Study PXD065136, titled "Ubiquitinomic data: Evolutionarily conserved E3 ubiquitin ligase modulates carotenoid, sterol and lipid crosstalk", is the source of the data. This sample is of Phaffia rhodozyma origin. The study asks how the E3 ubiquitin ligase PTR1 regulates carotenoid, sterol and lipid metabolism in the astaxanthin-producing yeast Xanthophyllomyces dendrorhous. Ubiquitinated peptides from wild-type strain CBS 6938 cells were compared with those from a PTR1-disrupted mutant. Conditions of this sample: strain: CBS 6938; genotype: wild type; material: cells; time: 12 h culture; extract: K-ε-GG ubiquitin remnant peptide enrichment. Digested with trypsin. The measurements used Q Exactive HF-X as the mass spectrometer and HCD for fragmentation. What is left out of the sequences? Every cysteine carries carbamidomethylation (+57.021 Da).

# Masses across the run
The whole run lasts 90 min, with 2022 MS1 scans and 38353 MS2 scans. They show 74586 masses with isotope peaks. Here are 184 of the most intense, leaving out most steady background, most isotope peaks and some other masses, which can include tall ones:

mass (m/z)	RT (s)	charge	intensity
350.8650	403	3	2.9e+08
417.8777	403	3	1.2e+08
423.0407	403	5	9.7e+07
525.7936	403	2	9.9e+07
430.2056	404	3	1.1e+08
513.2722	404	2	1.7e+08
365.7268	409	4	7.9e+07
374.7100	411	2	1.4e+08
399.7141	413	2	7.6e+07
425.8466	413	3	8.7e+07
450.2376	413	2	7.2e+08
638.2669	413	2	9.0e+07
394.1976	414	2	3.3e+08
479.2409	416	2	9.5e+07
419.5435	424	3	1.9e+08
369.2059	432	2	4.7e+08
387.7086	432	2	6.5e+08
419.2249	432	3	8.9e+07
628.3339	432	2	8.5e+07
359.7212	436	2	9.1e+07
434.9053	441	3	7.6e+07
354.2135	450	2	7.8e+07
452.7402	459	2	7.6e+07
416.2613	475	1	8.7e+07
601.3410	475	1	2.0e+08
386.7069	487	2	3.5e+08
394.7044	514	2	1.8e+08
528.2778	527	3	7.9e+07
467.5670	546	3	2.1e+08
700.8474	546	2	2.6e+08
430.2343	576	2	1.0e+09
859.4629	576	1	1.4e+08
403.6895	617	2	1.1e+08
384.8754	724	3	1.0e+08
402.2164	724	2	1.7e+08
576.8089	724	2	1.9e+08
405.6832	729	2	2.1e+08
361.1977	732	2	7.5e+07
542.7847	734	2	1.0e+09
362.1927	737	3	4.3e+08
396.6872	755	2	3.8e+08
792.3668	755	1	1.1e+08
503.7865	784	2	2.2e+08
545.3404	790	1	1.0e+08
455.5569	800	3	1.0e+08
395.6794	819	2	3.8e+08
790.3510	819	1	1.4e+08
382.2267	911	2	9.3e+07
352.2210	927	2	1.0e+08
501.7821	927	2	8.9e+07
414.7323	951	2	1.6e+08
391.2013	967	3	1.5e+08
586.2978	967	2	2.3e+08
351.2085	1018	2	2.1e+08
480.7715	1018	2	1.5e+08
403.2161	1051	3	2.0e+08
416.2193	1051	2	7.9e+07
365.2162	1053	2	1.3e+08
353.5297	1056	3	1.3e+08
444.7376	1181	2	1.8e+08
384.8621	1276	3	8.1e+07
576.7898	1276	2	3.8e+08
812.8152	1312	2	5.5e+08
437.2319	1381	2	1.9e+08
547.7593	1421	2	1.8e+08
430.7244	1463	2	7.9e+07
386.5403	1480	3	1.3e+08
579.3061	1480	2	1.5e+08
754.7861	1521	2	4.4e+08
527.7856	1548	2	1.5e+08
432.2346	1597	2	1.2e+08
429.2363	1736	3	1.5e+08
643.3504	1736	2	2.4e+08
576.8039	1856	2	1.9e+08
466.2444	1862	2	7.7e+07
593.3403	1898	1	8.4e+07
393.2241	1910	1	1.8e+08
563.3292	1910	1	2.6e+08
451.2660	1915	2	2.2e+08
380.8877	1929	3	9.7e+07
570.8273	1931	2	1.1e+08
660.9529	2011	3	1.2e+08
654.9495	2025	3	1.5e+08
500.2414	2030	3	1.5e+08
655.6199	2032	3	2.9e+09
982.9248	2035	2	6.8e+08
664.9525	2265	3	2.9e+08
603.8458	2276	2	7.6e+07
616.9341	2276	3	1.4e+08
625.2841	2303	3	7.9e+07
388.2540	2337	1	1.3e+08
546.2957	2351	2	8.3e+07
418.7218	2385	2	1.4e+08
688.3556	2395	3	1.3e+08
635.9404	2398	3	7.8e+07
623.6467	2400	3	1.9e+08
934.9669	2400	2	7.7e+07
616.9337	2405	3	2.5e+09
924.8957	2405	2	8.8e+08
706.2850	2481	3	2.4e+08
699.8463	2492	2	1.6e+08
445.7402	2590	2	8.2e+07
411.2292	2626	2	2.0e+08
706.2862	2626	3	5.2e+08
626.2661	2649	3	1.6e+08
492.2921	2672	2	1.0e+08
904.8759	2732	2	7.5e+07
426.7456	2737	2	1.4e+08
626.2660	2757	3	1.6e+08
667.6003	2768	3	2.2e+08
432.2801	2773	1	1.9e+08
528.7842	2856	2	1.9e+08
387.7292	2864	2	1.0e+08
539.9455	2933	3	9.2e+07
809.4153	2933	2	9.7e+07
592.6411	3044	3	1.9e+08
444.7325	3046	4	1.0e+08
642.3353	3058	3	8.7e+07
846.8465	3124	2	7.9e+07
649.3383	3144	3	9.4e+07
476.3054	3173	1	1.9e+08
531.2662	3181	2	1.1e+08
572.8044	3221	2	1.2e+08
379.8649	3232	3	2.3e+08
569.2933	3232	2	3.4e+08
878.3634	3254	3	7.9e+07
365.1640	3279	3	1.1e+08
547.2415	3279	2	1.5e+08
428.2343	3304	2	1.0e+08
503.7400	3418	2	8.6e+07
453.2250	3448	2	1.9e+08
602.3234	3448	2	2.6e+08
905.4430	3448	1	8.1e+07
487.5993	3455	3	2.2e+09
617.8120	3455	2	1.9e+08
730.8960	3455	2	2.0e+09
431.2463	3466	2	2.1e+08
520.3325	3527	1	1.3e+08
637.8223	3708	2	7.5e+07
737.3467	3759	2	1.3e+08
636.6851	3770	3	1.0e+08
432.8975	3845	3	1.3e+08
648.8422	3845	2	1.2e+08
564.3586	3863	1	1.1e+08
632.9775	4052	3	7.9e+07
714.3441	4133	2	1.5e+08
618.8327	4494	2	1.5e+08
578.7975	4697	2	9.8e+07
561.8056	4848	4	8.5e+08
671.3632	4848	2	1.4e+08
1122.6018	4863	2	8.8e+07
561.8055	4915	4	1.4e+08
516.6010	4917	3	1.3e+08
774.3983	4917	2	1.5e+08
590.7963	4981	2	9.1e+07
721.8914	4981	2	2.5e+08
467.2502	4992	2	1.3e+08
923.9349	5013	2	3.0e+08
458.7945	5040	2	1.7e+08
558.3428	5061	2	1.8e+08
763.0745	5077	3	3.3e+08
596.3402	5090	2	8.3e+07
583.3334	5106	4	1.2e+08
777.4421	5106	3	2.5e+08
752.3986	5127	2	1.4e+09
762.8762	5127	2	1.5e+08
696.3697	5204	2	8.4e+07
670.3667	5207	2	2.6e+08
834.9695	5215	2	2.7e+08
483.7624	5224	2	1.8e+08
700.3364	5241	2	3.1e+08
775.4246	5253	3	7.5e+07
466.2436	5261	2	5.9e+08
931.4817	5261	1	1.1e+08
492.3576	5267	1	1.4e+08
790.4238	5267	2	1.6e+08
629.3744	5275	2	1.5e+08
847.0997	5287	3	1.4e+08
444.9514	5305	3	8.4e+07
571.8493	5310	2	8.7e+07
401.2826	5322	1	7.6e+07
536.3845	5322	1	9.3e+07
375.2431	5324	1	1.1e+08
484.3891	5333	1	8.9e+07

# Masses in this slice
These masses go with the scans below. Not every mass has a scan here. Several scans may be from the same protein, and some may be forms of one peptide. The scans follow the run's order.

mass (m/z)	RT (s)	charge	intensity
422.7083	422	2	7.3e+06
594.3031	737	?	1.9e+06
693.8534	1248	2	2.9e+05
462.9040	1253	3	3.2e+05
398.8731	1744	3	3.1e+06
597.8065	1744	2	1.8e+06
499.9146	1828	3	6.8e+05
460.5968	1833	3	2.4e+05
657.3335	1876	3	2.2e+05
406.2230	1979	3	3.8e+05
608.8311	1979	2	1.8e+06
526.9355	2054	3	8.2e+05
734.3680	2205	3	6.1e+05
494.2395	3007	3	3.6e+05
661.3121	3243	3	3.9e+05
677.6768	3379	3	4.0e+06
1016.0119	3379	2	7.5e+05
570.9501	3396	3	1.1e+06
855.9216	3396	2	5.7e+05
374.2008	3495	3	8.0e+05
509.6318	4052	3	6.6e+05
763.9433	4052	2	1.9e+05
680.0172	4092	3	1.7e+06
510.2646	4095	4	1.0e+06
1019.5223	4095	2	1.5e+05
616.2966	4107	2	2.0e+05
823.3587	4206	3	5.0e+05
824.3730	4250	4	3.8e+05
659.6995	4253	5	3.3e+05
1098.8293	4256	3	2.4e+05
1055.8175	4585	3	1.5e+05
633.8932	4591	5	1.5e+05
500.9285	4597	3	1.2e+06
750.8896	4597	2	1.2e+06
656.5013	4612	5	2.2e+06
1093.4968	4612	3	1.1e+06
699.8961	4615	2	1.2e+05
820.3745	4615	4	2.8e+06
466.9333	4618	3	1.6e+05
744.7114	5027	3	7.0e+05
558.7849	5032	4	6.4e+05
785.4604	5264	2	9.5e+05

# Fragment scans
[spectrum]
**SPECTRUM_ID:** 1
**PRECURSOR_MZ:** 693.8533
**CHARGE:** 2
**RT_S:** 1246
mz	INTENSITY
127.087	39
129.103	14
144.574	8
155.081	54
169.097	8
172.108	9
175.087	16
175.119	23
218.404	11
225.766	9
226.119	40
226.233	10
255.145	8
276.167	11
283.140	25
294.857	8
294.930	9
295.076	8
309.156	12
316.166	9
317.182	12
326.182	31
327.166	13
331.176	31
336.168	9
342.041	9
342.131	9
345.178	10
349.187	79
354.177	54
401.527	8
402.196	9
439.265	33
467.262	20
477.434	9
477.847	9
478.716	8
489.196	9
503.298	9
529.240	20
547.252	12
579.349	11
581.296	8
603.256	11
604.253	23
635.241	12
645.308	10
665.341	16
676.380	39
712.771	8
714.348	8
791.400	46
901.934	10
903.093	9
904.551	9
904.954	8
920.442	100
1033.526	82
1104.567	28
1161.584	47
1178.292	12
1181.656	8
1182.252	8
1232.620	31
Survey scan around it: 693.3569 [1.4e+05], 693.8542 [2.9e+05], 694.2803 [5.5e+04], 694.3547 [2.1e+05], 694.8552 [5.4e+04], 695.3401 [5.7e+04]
Labelled peaks: 175.119: y1, 276.167: y2, 676.380: y5, 791.400: y6, 920.442: y7, 1033.526: y8, 1104.567: y9, 1161.584: y10, 581.296: y10++, 1232.620: y11, 665.341: y12++, 155.081: b2, 226.119: b3, 283.140: b4, 354.177: b5, 467.262: b6, 336.168: b5-H2O, 127.087: a2, 255.145: a4, 326.182: a5, 439.265: a6, 169.097: internal PA
Proposed peptide: GPAGAIEDGK[GG]TTR, probability 0.99

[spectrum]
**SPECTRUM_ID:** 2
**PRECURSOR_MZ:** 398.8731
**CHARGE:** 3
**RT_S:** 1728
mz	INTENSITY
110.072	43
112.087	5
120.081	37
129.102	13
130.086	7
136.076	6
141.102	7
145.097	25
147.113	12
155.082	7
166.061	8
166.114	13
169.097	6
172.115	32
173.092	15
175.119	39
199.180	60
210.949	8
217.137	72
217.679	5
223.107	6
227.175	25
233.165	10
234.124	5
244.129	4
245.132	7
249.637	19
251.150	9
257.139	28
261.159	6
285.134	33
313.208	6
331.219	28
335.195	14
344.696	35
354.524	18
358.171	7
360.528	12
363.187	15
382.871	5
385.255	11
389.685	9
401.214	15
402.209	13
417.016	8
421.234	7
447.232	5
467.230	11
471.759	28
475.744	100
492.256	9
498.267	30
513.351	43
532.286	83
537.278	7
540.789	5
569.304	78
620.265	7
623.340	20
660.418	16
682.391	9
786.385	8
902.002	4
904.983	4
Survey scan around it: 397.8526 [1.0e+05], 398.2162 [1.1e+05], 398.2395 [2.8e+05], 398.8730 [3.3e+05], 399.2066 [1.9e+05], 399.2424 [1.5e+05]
Labelled peaks: 175.119: y1, 331.219: y2, 166.114: y2++, 344.696: y4++, 402.209: y5++, 475.744: y6++, 532.286: y7++, 245.132: b2, 313.208: y2-H2O, 786.385: y5-NH3, 467.230: y6-NH3++, 217.137: a2, 620.265: internal FDK[GG]D, 112.087: immonium R-NH3, 120.081: immonium F
Proposed peptide: MLFDK[GG]DRR, probability 0.99

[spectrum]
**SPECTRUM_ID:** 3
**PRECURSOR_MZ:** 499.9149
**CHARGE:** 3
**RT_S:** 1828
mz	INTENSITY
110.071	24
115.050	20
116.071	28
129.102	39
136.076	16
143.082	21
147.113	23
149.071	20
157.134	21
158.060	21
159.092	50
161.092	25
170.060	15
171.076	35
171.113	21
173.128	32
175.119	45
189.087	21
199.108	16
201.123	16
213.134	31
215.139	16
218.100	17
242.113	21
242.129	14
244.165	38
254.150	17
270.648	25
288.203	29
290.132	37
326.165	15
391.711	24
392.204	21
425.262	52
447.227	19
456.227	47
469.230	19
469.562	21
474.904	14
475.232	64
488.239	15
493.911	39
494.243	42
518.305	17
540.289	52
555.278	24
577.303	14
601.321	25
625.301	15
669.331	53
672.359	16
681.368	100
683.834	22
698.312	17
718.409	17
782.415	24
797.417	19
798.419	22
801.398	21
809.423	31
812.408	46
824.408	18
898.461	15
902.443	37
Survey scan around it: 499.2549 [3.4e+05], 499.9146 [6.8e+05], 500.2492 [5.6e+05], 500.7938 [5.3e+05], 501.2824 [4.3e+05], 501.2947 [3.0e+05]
Labelled peaks: 175.119: y1, 288.203: y2, 425.262: y3, 213.134: y3++, 540.289: y4, 270.648: y4++, 669.331: y5, 782.415: y6, 391.711: y6++, 577.303: y8++, 326.165: y5-H2O++, 447.227: y7-H2O++, 698.312: b5-H2O, 493.911: p-H2O+++, 494.243: p-NH3+++, 110.071: immonium H
Proposed peptide: QSEK[GG]ELEDHLR, probability 0.99

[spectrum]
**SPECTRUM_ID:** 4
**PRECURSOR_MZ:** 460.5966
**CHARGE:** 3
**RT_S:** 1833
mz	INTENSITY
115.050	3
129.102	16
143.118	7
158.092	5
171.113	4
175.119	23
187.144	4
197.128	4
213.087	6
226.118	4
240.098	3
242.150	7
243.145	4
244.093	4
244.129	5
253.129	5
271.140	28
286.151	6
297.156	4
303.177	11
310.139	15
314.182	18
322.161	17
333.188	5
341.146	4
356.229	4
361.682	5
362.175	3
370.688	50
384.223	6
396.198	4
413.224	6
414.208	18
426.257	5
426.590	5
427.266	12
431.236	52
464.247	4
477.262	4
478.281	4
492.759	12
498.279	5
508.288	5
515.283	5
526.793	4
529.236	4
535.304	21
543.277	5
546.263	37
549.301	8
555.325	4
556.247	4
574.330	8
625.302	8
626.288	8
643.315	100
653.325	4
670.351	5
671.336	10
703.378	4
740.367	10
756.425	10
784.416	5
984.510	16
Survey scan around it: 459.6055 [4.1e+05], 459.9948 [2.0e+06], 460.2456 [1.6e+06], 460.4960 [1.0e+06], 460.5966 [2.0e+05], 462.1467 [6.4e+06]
Labelled peaks: 175.119: y1, 333.188: y3, 574.330: y6, 703.378: y7, 477.262: y9++, 427.266: b3, 158.092: y1-NH3
Proposed peptide: LAK[GG]HLEGALASR, probability 0.50; alternatively anything else, probability 0.50

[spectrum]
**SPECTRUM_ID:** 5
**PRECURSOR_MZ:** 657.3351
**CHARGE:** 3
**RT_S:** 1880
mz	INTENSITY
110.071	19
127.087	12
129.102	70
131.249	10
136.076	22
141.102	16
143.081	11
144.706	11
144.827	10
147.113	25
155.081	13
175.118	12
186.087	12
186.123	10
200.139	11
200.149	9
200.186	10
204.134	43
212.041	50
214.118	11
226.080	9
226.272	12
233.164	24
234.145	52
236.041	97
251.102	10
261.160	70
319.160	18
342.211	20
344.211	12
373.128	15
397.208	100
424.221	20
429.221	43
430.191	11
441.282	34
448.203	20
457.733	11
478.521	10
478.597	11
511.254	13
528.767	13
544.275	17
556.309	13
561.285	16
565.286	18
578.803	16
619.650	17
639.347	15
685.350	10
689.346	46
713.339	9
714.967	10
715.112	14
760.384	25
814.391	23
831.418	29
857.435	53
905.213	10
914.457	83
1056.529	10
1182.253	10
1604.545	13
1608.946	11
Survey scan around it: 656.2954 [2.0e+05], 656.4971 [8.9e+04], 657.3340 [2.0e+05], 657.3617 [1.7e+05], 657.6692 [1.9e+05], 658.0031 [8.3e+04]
Labelled peaks: 147.113: y1, 204.134: y2, 319.160: y3, 448.203: y4, 561.285: y5, 689.346: y7, 760.384: y8, 857.435: y9, 429.221: y9++, 914.457: y10, 457.733: y10++, 578.803: y11++, 200.139: b2, 342.211: b4, 441.282: b5, 556.309: b6, 685.350: b7, 814.391: b8, 1056.529: b9, 528.767: b9++, 129.102: y1-H2O, 186.123: y2-H2O, 430.191: y4-H2O, 127.087: b3-H2O++, 214.118: internal AAA
Proposed peptide: KAAAVDEEK[GG]GPAGAIEDGK, probability 0.99

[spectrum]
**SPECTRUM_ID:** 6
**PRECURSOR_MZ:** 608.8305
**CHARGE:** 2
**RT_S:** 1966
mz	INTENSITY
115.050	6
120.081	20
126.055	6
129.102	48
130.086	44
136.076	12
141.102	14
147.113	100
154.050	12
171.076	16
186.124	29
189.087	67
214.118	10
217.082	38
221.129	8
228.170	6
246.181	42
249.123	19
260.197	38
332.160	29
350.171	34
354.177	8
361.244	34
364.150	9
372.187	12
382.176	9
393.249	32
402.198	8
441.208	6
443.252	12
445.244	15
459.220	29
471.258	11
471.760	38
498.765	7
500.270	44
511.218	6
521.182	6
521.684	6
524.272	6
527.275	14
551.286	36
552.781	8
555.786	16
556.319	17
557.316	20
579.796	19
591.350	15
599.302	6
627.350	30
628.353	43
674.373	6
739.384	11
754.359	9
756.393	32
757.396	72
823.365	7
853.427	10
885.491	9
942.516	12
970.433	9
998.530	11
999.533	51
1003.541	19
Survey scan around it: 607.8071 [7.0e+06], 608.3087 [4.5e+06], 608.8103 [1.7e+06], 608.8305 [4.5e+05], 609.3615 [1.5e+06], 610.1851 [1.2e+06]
Labelled peaks: 147.113: y1, 260.197: y2, 674.373: y6, 1003.541: y8, 214.118: b2, 129.102: y1-H2O, 130.086: y1-NH3, 186.124: a2
Proposed peptide: NVSK[GG]EVADLK, probability 0.90

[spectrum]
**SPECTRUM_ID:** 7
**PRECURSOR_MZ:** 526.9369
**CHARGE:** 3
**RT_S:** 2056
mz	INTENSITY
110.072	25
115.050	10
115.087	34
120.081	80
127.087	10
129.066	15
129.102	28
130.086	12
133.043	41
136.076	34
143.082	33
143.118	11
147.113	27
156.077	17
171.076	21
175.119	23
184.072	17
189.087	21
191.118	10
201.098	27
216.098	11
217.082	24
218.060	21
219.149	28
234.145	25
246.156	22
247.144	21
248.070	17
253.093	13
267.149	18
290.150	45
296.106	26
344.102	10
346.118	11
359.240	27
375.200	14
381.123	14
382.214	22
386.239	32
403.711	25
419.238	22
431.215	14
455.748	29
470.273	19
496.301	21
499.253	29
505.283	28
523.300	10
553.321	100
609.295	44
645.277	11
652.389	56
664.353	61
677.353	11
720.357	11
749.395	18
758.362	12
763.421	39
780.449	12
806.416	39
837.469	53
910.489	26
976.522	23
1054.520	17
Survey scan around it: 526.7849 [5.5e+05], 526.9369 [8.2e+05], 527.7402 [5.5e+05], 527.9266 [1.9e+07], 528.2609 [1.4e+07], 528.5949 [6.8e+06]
Labelled peaks: 147.113: y1, 386.239: y4, 523.300: y5, 749.395: y7, 375.200: y7++, 806.416: y8, 403.711: y8++, 976.522: y10, 217.082: b2, 129.102: y1-H2O, 130.086: y1-NH3, 189.087: a2, 110.072: immonium H
Proposed peptide: TDGSQLGLGPEHPAAK picked at isotope +1, probability 0.90

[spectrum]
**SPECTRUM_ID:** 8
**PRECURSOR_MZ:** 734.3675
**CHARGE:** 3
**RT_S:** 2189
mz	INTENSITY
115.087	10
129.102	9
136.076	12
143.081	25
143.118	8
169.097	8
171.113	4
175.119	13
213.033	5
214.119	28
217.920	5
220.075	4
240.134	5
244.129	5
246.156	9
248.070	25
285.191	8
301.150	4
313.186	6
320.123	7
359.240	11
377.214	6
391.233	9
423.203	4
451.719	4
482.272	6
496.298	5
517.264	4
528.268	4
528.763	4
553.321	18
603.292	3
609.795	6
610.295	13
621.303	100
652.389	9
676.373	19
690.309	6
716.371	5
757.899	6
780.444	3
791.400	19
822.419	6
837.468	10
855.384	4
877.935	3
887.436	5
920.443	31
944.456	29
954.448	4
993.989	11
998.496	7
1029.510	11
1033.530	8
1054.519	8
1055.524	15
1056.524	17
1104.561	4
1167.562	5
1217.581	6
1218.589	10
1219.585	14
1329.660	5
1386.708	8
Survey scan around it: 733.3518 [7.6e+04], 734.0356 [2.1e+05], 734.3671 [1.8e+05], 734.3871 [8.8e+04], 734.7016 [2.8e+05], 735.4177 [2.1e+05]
Labelled peaks: 175.119: y1, 377.214: y3, 676.373: y5, 791.400: y6, 920.443: y7, 1033.530: y8, 517.264: y8++, 1104.561: y9, 1386.708: y13, 757.899: y14++, 822.419: y15++, 944.456: y17++, 993.989: y18++, 1029.510: y19++, 143.081: b2, 214.119: b3, 313.186: b4, 1167.562: b13, 451.719: y7-H2O++, 877.935: y16-H2O++, 954.448: b19-NH3++, 115.087: a2, 285.191: a4, 143.118: internal AV-CO, 169.097: internal PA, 171.113: internal AV
Proposed peptide: AAAVDEEKGPAGAIEDGK[GG]TTR picked at isotope +1, probability 0.99

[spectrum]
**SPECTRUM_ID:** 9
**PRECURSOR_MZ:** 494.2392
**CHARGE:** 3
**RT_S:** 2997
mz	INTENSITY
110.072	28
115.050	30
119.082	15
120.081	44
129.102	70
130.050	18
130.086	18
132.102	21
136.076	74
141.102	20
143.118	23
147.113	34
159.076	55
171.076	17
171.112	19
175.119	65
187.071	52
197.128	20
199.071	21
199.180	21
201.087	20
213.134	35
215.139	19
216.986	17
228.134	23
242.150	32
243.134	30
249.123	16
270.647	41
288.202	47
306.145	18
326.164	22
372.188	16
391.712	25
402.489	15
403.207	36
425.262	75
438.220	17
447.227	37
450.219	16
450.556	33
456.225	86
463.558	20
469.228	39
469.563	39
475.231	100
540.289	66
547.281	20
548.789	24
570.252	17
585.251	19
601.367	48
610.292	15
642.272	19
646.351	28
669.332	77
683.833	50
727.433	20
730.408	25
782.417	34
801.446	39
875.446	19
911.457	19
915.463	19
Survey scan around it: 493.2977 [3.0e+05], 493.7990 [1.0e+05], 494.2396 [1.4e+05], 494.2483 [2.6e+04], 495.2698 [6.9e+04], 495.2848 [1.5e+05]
Against scan 3, the neutral mass is about 17.03 Da lighter. Shared peaks include scan 3's y2, y3, y3++, y4, y4++, y5, y6 and y6++.
Labelled peaks: 175.119: y1, 288.202: y2, 425.262: y3, 213.134: y3++, 540.289: y4, 270.647: y4++, 669.332: y5, 782.417: y6, 391.712: y6++, 911.457: y7, 199.071: b2, 570.252: b4, 326.164: y5-H2O++, 447.227: y7-H2O++, 171.076: a2, 110.072: immonium H
Proposed peptide: [Gln->pyro-Glu]-QSEK[GG]ELEDHLR, probability 0.99

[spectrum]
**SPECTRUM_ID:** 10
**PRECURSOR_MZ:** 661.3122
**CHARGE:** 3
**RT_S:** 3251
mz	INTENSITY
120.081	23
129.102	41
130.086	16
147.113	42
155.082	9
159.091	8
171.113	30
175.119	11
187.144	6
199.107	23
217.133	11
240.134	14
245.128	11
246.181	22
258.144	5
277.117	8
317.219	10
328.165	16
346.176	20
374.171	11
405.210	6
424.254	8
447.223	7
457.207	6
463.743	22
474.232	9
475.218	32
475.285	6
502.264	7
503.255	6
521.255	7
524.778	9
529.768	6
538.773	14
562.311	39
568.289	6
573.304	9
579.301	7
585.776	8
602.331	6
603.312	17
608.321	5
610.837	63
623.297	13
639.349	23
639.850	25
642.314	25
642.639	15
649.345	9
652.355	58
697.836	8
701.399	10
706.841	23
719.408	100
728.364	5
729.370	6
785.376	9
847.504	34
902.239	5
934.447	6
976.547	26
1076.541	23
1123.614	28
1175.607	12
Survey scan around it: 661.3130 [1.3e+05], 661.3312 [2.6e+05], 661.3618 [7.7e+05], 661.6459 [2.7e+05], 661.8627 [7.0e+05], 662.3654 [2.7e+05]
Compared with scan 9, the neutral mass is about 501.22 Da heavier. The peaks in common include that scan's y1. Moved by the same mass, divided by the ion's charge: scan 9's y3++ to 463.743 (y7++ here), y4++ to 521.255 (y8++ here), y6++ to 642.314 (y10++ here).
Labelled peaks: 175.119: y1, 405.210: y3, 463.743: y7++, 521.255: y8++, 585.776: y9++, 642.314: y10++, 706.841: y11++, 697.836: y11-H2O++, 277.117: b4-NH3++
Proposed peptide: [Gln->pyro-Glu]-QSEK[GG]ELEDHLRDTER, probability 0.90
Apparently also in the isolation window: TPFEKPFSAAVK [z=2] - 147.113: y1, 199.107: b2, 246.181: y2, 317.219: y3, 346.176: b3, 475.218: b4, 475.285: y5, 603.312: b5, 719.408: y7, 847.504: y8, 976.547: y9, 1076.541: b10, 1123.614: y10, 1175.607: b11

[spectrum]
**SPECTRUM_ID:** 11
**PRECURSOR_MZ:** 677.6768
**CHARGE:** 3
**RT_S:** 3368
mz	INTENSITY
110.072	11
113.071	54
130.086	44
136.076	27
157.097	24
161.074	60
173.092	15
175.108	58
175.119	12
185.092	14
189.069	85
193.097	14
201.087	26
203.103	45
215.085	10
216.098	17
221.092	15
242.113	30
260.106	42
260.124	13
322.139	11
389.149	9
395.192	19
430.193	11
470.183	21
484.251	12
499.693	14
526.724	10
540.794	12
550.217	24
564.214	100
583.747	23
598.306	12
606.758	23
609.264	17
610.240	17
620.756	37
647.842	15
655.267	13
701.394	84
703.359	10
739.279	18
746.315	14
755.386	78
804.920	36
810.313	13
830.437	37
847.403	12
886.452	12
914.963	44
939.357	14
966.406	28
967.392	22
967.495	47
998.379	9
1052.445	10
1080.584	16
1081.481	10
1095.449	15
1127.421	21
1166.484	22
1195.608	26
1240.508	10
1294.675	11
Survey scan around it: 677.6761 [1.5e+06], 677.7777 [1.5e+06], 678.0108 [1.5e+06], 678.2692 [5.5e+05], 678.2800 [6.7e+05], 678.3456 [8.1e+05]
Labelled peaks: 175.119: y1, 701.394: y6, 830.437: y7, 967.495: y8, 484.251: y8++, 1080.584: y9, 540.794: y9++, 1195.608: y10, 598.306: y10++, 1294.675: y11, 647.842: y11++, 755.386: y13++, 804.920: y14++, 886.452: y15++, 914.963: y16++, 203.103: b2, 260.124: b3, 703.359: y12-NH3++, 185.092: b2-H2O, 242.113: b3-H2O, 175.108: a2, 193.097: internal GY-CO, 216.098: internal SQ, 221.092: internal GY, 322.139: internal TGY, 430.193: internal SQVD, 110.072: immonium H, 136.076: immonium Y
Proposed peptide: TTGYVSQVDIHEPTQTVR, probability 0.99

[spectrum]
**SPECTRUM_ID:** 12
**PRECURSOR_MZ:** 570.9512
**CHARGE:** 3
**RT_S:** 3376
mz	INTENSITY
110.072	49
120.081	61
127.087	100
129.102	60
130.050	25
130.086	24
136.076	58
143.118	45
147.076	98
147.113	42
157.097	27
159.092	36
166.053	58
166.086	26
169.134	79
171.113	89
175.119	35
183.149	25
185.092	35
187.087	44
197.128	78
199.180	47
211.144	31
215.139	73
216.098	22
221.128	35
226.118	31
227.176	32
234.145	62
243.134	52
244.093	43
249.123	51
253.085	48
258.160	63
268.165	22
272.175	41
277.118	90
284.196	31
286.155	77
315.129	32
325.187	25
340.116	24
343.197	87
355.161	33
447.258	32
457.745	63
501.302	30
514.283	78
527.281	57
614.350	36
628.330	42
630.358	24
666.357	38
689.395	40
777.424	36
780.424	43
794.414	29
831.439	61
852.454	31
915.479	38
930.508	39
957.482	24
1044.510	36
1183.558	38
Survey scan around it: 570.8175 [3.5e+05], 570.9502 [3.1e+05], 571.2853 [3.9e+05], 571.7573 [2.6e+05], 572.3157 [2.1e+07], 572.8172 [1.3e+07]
Labelled peaks: 147.113: y1, 234.145: y2, 447.258: y4, 689.395: y5, 852.454: y6, 1183.558: y9, 286.155: b2, 129.102: y1-H2O, 130.086: y1-NH3, 258.160: a2, 136.076: immonium Y, 159.092: immonium W
Proposed peptide: VWLESDEYK[GG]NVSK, probability 0.99

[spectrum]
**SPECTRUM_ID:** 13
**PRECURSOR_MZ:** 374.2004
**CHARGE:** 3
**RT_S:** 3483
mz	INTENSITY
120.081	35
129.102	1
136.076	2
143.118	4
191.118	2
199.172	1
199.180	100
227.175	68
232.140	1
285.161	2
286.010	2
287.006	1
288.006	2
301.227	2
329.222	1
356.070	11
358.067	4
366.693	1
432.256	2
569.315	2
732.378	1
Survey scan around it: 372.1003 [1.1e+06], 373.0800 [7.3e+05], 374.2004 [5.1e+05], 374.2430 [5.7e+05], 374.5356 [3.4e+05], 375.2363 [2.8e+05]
Labelled peaks: 232.140: y2, 432.256: y4, 569.315: y5, 285.161: y5++, 732.378: y6, 366.693: y6++, 143.118: a2, 120.081: immonium F, 136.076: immonium Y
Proposed peptide: GLAFYHSLGR, probability 0.90

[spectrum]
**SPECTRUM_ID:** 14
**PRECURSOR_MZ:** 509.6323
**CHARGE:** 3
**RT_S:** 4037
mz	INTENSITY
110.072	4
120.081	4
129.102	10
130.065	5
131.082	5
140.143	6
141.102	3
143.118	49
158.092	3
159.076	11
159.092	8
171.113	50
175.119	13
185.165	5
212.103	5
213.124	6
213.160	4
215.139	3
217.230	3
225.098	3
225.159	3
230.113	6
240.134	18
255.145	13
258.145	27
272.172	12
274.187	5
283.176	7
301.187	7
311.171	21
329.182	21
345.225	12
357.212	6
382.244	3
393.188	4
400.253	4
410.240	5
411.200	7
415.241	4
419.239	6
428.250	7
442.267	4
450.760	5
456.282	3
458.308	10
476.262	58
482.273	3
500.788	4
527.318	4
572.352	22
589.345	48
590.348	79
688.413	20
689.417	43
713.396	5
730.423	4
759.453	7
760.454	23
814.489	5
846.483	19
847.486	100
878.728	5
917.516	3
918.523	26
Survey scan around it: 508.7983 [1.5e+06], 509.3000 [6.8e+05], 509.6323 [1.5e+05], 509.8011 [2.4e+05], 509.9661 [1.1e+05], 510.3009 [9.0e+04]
Labelled peaks: 175.119: y1, 274.187: y2, 345.225: y3, 458.308: y4, 572.352: y5, 814.489: y6, 500.788: y7++, 357.212: b3, 456.282: b4, 527.318: b5, 713.396: b6, 158.092: y1-NH3, 225.159: b2-NH3, 159.092: immonium W
Proposed peptide: KLDVAWK[GG]NLAVR, probability 0.90
Apparently also in the isolation window: VASAVLGFPR [z=2] - 171.113: b2, 258.145: b3, 272.172: y2, 329.182: b4, 419.239: y3, 428.250: b5, 476.262: y4, 589.345: y5, 688.413: y6, 759.453: y7, 846.483: y8, 917.516: y9

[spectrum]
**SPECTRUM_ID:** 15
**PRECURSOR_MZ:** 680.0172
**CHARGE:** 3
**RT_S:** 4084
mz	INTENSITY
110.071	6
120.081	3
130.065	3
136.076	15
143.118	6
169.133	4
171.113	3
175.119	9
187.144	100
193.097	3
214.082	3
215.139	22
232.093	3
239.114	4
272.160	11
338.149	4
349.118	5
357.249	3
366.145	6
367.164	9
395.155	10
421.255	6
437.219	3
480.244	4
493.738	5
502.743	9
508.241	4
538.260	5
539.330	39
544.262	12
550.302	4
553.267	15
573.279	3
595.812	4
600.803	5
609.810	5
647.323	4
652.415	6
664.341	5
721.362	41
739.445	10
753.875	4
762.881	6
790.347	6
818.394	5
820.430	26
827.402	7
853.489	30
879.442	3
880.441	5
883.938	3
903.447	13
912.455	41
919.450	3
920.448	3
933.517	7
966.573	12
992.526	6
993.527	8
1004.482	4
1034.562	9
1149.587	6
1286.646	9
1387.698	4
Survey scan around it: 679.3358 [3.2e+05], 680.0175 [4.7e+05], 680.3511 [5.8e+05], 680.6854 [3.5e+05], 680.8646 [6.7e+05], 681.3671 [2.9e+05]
Labelled peaks: 175.119: y1, 421.255: y3, 550.302: y4, 664.341: y5, 721.362: y6, 820.430: y7, 933.517: y8, 1034.562: y9, 1149.587: y10, 1286.646: y11, 1387.698: y12, 762.881: y13++, 827.402: y14++, 883.938: y15++, 912.455: y16++, 215.139: b2, 272.160: b3, 1004.482: b9, 502.743: b9++, 553.267: b10++, 609.810: b11++, 753.875: y13-H2O++, 818.394: y14-H2O++, 903.447: y16-H2O++, 493.738: b9-H2O++, 544.262: b10-H2O++, 600.803: b11-H2O++, 187.144: a2, 143.118: internal LG-CO, 171.113: internal LG, 239.114: internal HT, 110.071: immonium H, 120.081: immonium F
Proposed peptide: TLGIEHTHDTLVGNEFVR, probability 0.99
Apparently also in the isolation window: SSGYINSLPPAVR [z=2] - 232.093: b3, 395.155: b4, 508.241: b5, 539.330: y5, 652.415: y6, 739.445: y7, 853.489: y8, 919.450: b9, 966.573: y9

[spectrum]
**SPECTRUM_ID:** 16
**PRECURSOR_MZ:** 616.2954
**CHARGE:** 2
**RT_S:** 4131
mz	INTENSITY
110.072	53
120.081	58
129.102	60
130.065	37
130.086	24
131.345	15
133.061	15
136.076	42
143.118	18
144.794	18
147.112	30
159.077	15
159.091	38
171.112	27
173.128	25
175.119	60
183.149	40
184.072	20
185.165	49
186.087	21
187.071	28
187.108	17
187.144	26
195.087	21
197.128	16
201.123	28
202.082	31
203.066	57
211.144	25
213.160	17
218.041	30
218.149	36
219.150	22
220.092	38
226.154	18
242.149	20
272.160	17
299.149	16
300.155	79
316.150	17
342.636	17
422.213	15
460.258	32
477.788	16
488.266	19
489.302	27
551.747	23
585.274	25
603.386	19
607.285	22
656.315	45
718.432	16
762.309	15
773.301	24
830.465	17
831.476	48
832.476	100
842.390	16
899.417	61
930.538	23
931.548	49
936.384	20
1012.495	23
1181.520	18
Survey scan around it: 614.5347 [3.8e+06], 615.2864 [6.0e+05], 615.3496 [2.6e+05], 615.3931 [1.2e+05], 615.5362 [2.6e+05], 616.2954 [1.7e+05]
Labelled peaks: 220.092: y2, 195.087: b2, 422.213: b4, 585.274: b5, 656.315: b6, 842.390: b7, 899.417: b8, 1012.495: b9, 202.082: y2-H2O, 203.066: y2-NH3, 316.150: y3-NH3, 607.285: p-H2O++, 110.072: immonium H, 136.076: immonium Y, 159.091: immonium W
Proposed peptide: HGQVYAWGLNS, probability 0.99

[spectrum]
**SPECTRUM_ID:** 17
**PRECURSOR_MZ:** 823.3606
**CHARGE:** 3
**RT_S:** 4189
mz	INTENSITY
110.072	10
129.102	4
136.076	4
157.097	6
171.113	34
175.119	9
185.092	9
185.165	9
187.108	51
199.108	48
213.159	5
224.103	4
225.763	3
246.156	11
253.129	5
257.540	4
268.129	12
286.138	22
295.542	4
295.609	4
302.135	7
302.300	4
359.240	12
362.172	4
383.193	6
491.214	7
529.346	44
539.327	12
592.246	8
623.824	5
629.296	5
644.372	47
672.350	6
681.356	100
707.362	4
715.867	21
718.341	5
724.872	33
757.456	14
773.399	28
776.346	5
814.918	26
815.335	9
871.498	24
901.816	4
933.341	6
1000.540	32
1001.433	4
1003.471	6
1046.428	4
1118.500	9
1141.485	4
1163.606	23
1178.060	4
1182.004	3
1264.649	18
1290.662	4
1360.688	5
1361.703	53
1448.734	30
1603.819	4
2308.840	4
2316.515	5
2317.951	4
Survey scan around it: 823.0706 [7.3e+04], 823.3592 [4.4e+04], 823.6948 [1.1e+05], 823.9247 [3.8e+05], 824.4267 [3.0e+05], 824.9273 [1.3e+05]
Labelled peaks: 187.108: y2, 302.135: y3, 1001.433: y8, 199.108: b2, 286.138: b3, 933.341: b8, 1046.428: b9, 592.246: b10++, 1141.485: b19++, 268.129: b3-H2O, 171.113: a2, 815.335: internal PMDK[GG]ND, 110.072: immonium H
Proposed peptide: TPSCWGEDIHVGQPMDK[GG]NDPA, probability 0.90

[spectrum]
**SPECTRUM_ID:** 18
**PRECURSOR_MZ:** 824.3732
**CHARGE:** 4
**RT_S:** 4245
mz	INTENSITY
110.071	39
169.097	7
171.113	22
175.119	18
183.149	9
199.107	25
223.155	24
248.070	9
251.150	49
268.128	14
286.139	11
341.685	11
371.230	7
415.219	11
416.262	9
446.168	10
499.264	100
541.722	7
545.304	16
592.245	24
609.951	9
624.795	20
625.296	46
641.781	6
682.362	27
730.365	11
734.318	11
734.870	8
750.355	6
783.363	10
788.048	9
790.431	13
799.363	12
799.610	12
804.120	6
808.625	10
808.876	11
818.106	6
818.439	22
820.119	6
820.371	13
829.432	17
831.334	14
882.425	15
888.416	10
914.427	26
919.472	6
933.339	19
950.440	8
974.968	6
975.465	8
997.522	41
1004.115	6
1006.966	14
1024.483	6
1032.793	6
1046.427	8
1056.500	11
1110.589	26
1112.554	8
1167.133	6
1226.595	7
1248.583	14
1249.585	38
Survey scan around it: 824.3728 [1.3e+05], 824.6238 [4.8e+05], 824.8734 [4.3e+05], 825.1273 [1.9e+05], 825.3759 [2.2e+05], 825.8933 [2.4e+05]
Against scan 17, the neutral mass is about 826.40 Da heavier. The peaks in common include scan 17's b2, b3, b8, b9 and b10++.
Labelled peaks: 175.119: y1, 416.262: y3, 545.304: y4, 682.362: y5, 341.685: y5++, 829.432: y6, 415.219: y6++, 997.522: y8, 499.264: y8++, 1112.554: y9, 1226.595: y10, 734.870: y11++, 914.427: y14++, 609.951: y14+++, 1006.966: y16++, 1056.500: y17++, 750.355: y18+++, 788.048: y19+++, 888.416: y22+++, 950.440: y23+++, 1032.793: y25+++, 199.107: b2, 286.139: b3, 446.168: b4, 933.339: b8, 1046.427: b9, 592.245: b10++, 641.781: b11++, 734.318: b13++, 882.425: y14-CH4SO++, 974.968: y16-CH4SO++, 268.128: b3-H2O, 171.113: a2, 820.119: p-NH3++++, 169.097: internal PA, 223.155: internal IH-CO, 248.070: internal SC, 251.150: internal IH, 831.334: internal PM[Oxidation]DK[GG]ND, 110.071: immonium H, 820.371: p-NH3++++ iso1, 975.465: y16-CH4SO++ iso1
Proposed peptide: TPSCWGEDIHVGQPM[Oxidation]DK[GG]NDPAFHELQR, probability 0.99

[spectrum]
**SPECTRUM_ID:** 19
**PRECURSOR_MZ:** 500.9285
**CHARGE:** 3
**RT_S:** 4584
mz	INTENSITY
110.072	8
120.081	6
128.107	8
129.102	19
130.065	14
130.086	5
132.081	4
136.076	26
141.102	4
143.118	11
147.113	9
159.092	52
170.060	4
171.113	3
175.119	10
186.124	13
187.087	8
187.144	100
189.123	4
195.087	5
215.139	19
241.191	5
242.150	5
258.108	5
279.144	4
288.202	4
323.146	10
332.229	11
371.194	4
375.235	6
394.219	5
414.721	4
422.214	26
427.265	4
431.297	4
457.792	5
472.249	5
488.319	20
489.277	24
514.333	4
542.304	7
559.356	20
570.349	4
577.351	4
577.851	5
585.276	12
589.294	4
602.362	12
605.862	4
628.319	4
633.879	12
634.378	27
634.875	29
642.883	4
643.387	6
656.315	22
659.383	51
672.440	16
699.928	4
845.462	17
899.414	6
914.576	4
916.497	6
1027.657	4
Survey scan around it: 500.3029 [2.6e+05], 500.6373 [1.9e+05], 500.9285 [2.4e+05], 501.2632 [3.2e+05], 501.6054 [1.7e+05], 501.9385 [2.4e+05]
Relative to scan 16, the neutral mass is about 269.19 Da heavier. Recurring here: scan 16's b2, b4, b5, b6 and b8. Shifted by that mass: that scan's y2 to 489.277 (y4 here).
Labelled peaks: 175.119: y1, 288.202: y2, 375.235: y3, 489.277: y4, 602.362: y5, 659.383: y6, 845.462: y7, 916.497: y8, 195.087: b2, 323.146: b3, 422.214: b4, 585.276: b5, 656.315: b6, 899.414: b8, 472.249: y4-NH3, 414.721: y7-NH3++, 394.219: a4, 628.319: a6, 110.072: immonium H, 136.076: immonium Y, 159.092: immonium W
Proposed peptide: HGQVYAWGLNSLR, probability 0.99

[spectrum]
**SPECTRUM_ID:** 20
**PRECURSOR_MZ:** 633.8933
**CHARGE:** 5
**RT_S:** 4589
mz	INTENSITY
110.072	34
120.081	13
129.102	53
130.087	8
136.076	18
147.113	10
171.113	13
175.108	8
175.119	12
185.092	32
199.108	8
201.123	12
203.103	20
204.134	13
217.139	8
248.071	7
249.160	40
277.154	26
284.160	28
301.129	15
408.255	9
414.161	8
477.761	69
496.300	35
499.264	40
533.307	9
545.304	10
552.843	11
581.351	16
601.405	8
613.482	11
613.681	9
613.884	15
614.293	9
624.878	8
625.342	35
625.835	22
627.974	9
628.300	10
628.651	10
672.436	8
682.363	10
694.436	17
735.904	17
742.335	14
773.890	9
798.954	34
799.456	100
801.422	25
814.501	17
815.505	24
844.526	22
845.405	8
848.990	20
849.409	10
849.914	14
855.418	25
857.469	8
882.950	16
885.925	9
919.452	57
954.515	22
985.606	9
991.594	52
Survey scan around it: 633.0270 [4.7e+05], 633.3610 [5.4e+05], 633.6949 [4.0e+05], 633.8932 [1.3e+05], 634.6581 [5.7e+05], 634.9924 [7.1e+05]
Labelled peaks: 175.119: y1, 545.304: y4, 682.363: y5, 499.264: y8++, 849.409: y14++, 628.300: y16+++, 613.482: y26^5, 199.108: b2, 171.113: a2, 110.072: immonium H, 120.081: immonium F, 613.681: y26^5 iso1, 613.884: y26^5 iso2, 849.914: y14++ iso1
Proposed peptide: TPSCWGEDIHVGQPMDKNDPAFHELQR picked at isotope +1, probability 0.90

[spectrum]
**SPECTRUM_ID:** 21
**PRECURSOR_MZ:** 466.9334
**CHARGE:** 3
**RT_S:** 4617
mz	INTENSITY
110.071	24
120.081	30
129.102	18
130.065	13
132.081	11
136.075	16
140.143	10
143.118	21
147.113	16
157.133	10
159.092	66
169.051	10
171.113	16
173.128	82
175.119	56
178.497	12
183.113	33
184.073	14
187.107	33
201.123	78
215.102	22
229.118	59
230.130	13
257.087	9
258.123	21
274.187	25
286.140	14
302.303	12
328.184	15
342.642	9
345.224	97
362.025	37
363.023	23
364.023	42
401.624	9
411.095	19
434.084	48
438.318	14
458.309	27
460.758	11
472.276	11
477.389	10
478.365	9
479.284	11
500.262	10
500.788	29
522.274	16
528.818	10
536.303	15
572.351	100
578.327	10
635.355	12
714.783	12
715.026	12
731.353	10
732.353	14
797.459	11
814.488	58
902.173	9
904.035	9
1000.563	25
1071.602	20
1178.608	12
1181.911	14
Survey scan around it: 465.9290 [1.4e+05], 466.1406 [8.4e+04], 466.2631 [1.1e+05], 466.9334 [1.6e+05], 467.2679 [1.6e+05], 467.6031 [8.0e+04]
Against scan 14, this peptide measures about 128.10 Da lighter. The peaks in common include that scan's y1, y2, y3, y4, y5, y6 and y7++. Moved by the same mass: that scan's b3 to 229.118 (b2 here), b4 to 328.184 (b3 here).
Labelled peaks: 175.119: y1, 274.187: y2, 345.224: y3, 458.309: y4, 572.351: y5, 814.488: y6, 1000.563: y7, 500.788: y7++, 1071.602: y8, 536.303: y8++, 229.118: b2, 328.184: b3, 797.459: y6-NH3, 201.123: a2, 143.118: internal VA-CO, 171.113: internal VA, 187.107: internal DV-CO, 215.102: internal DV, 230.130: internal AW-CO, 258.123: internal AW, 286.140: internal DVA, 500.262: internal AWK[GG], 159.092: immonium W
Proposed peptide: LDVAWK[GG]NLAVR, probability 0.99

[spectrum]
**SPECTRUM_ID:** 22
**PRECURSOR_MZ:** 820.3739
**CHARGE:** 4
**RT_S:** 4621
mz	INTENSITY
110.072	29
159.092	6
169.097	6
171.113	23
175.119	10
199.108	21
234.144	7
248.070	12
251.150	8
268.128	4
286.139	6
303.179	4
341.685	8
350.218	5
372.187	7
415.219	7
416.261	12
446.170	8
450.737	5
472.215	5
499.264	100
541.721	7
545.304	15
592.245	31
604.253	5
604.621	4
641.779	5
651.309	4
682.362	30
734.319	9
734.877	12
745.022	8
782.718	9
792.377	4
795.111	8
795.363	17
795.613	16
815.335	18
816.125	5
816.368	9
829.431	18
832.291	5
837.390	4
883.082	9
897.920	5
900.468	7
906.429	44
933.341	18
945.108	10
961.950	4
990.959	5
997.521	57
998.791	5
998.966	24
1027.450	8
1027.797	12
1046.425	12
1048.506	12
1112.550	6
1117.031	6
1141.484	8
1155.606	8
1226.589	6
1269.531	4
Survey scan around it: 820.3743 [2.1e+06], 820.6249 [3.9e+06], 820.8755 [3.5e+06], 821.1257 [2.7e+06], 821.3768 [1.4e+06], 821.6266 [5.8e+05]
Compared with scan 18, this peptide measures about 16.00 Da lighter. The peaks in common include scan 18's y5, y5++, y6, y6++, y8, y8++, y9 and y10. Shifted by that mass, divided by the ion's charge: scan 18's y14++ to 906.429, y14+++ to 604.621, y16++ to 998.966, y17++ to 1048.506, y18+++ to 745.022.
Labelled peaks: 175.119: y1, 303.179: y2, 416.261: y3, 545.304: y4, 682.362: y5, 341.685: y5++, 829.431: y6, 415.219: y6++, 900.468: y7, 450.737: y7++, 997.521: y8, 499.264: y8++, 1112.550: y9, 1226.589: y10, 792.377: y12++, 906.429: y14++, 604.621: y14+++, 998.966: y16++, 1048.506: y17++, 1117.031: y18++, 745.022: y18+++, 782.718: y19+++, 883.082: y22+++, 945.108: y23+++, 795.111: y26++++, 199.108: b2, 286.139: b3, 446.170: b4, 933.341: b8, 1046.425: b9, 592.245: b10++, 641.779: b11++, 734.319: b13++, 1141.484: b19++, 897.920: y14-NH3++, 961.950: y15-NH3++, 268.128: b3-H2O, 171.113: a2, 816.125: p-NH3++++, 169.097: internal PA, 248.070: internal SC, 251.150: internal IH, 350.218: internal IHV, 472.215: internal DK[GG]N, 815.335: internal PMDK[GG]ND, 110.072: immonium H, 159.092: immonium W, 795.363: y26++++ iso1, 795.613: y26++++ iso2, 816.368: p-NH3++++ iso1
Proposed peptide: TPSCWGEDIHVGQPMDK[GG]NDPAFHELQR, probability 0.98

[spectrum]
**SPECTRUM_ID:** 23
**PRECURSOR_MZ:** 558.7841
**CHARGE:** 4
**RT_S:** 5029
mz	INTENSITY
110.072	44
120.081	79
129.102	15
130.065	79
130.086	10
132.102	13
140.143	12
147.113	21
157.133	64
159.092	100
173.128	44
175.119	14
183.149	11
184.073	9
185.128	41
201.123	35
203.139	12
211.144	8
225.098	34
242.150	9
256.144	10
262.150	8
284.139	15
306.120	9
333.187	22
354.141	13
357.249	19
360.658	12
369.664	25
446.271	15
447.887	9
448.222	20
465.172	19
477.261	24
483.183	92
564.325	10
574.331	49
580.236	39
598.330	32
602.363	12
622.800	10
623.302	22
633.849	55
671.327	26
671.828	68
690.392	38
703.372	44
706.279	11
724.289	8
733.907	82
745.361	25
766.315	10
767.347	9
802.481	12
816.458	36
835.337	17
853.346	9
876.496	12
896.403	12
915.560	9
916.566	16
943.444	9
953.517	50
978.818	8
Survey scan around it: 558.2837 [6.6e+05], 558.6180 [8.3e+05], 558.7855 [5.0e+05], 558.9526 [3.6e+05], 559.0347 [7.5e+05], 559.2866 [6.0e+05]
Labelled peaks: 175.119: y1, 262.150: y2, 333.187: y3, 446.271: y4, 574.331: y6, 703.372: y7, 816.458: y8, 953.517: y9, 477.261: y9++, 598.330: y10++, 633.849: y11++, 690.392: y12++, 733.907: y13++, 225.098: b2, 354.141: b3, 483.183: b4, 580.236: b5, 766.315: b6, 853.346: b7, 465.172: b4-H2O, 835.337: b7-H2O, 157.133: internal LA-CO, 173.128: internal SL-CO, 185.128: internal LA, 201.123: internal SL, 242.150: internal GAL, 256.144: internal PW-CO, 284.139: internal PW, 564.325: internal LAK[GG]H, 110.072: immonium H, 159.092: immonium W
Proposed peptide: HSEEPWSLAK[GG]HLEGALASR, probability 0.99

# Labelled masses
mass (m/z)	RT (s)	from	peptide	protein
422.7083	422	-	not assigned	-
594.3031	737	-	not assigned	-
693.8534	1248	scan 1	GPAGAIEDGK[GG]TTR	Abc transporter (A0A0F7SPL0)
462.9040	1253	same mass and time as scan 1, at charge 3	GPAGAIEDGK[GG]TTR	Abc transporter (A0A0F7SPL0)
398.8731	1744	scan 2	MLFDK[GG]DRR	Abc transporter (A0A0F7SPL0)
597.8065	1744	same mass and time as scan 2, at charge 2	MLFDK[GG]DRR	Abc transporter (A0A0F7SPL0)
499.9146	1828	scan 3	QSEK[GG]ELEDHLR	Abc transporter (A0A0F7SPL0)
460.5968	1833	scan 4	LAK[GG]HLEGALASR (uncertain)	Abc transporter (A0A0F7SPL0), if the peptide is right
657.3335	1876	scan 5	KAAAVDEEK[GG]GPAGAIEDGK	Abc transporter (A0A0F7SPL0)
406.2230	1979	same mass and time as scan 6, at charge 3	NVSK[GG]EVADLK	Abc transporter (A0A0F7SPL0)
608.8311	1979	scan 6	NVSK[GG]EVADLK	Abc transporter (A0A0F7SPL0)
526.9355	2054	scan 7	TDGSQLGLGPEHPAAK picked at isotope +1	FOG: RCC1 domain (A0A0F7SVI2)
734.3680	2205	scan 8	AAAVDEEKGPAGAIEDGK[GG]TTR picked at isotope +1	Abc transporter (A0A0F7SPL0)
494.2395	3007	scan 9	[Gln->pyro-Glu]-QSEK[GG]ELEDHLR	Abc transporter (A0A0F7SPL0)
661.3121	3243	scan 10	[Gln->pyro-Glu]-QSEK[GG]ELEDHLRDTER	Abc transporter (A0A0F7SPL0)
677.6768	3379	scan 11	TTGYVSQVDIHEPTQTVR	Abc transporter (A0A0F7SPL0)
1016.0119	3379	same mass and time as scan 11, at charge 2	TTGYVSQVDIHEPTQTVR	Abc transporter (A0A0F7SPL0)
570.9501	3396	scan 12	VWLESDEYK[GG]NVSK	Abc transporter (A0A0F7SPL0)
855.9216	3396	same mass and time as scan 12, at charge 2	VWLESDEYK[GG]NVSK	Abc transporter (A0A0F7SPL0)
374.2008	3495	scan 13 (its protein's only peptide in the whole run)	GLAFYHSLGR	Vacuolar assembly/sorting protein VPS8 (A0A0F7SKX7) (rests on one peptide)
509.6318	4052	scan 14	KLDVAWK[GG]NLAVR	Abc transporter (A0A0F7SPL0)
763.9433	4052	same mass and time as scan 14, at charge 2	KLDVAWK[GG]NLAVR	Abc transporter (A0A0F7SPL0)
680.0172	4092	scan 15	TLGIEHTHDTLVGNEFVR	Abc transporter (A0A0F7SPL0)
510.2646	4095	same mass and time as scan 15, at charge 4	TLGIEHTHDTLVGNEFVR	Abc transporter (A0A0F7SPL0)
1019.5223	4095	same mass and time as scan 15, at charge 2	TLGIEHTHDTLVGNEFVR	Abc transporter (A0A0F7SPL0)
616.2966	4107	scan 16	HGQVYAWGLNS	FOG: RCC1 domain (A0A0F7SVI2)
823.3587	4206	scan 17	TPSCWGEDIHVGQPMDK[GG]NDPA	Abc transporter (A0A0F7SPL0)
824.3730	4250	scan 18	TPSCWGEDIHVGQPM[Oxidation]DK[GG]NDPAFHELQR	Abc transporter (A0A0F7SPL0)
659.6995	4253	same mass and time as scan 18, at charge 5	TPSCWGEDIHVGQPM[Oxidation]DK[GG]NDPAFHELQR	Abc transporter (A0A0F7SPL0)
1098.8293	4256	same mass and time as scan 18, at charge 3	TPSCWGEDIHVGQPM[Oxidation]DK[GG]NDPAFHELQR	Abc transporter (A0A0F7SPL0)
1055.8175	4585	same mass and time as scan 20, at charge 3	TPSCWGEDIHVGQPMDKNDPAFHELQR picked at isotope +1	Abc transporter (A0A0F7SPL0)
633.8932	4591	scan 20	TPSCWGEDIHVGQPMDKNDPAFHELQR picked at isotope +1	Abc transporter (A0A0F7SPL0)
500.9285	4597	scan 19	HGQVYAWGLNSLR	FOG: RCC1 domain (A0A0F7SVI2)
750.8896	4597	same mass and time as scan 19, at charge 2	HGQVYAWGLNSLR	FOG: RCC1 domain (A0A0F7SVI2)
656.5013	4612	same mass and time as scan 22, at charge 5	TPSCWGEDIHVGQPMDK[GG]NDPAFHELQR	Abc transporter (A0A0F7SPL0)
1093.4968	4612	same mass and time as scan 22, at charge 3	TPSCWGEDIHVGQPMDK[GG]NDPAFHELQR	Abc transporter (A0A0F7SPL0)
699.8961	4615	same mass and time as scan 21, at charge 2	LDVAWK[GG]NLAVR	Abc transporter (A0A0F7SPL0)
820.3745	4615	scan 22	TPSCWGEDIHVGQPMDK[GG]NDPAFHELQR	Abc transporter (A0A0F7SPL0)
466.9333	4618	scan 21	LDVAWK[GG]NLAVR	Abc transporter (A0A0F7SPL0)
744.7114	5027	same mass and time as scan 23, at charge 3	HSEEPWSLAK[GG]HLEGALASR	Abc transporter (A0A0F7SPL0)
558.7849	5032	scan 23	HSEEPWSLAK[GG]HLEGALASR	Abc transporter (A0A0F7SPL0)
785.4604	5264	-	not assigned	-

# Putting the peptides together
- Scans 1, 2, 3, 5, 6, 8, 9, 10, 11, 12, 14, 15, 17, 18, 20, 21, 22 and 23: 15 peptides of Abc transporter (A0A0F7SPL0, Phaffia rhodozyma). These scans cover residues 80-106, 113-131, 140-151, 319-336, 457-464, 485-499, 845-866, 958-975 and 1153-1171 of its 1514 residues. Scan 4 may belong here too.
- Scans 7, 16 and 19: 3 peptides of FOG: RCC1 domain (A0A0F7SVI2, Phaffia rhodozyma). These scans cover residues 366-378 and 437-452 of its 605 residues.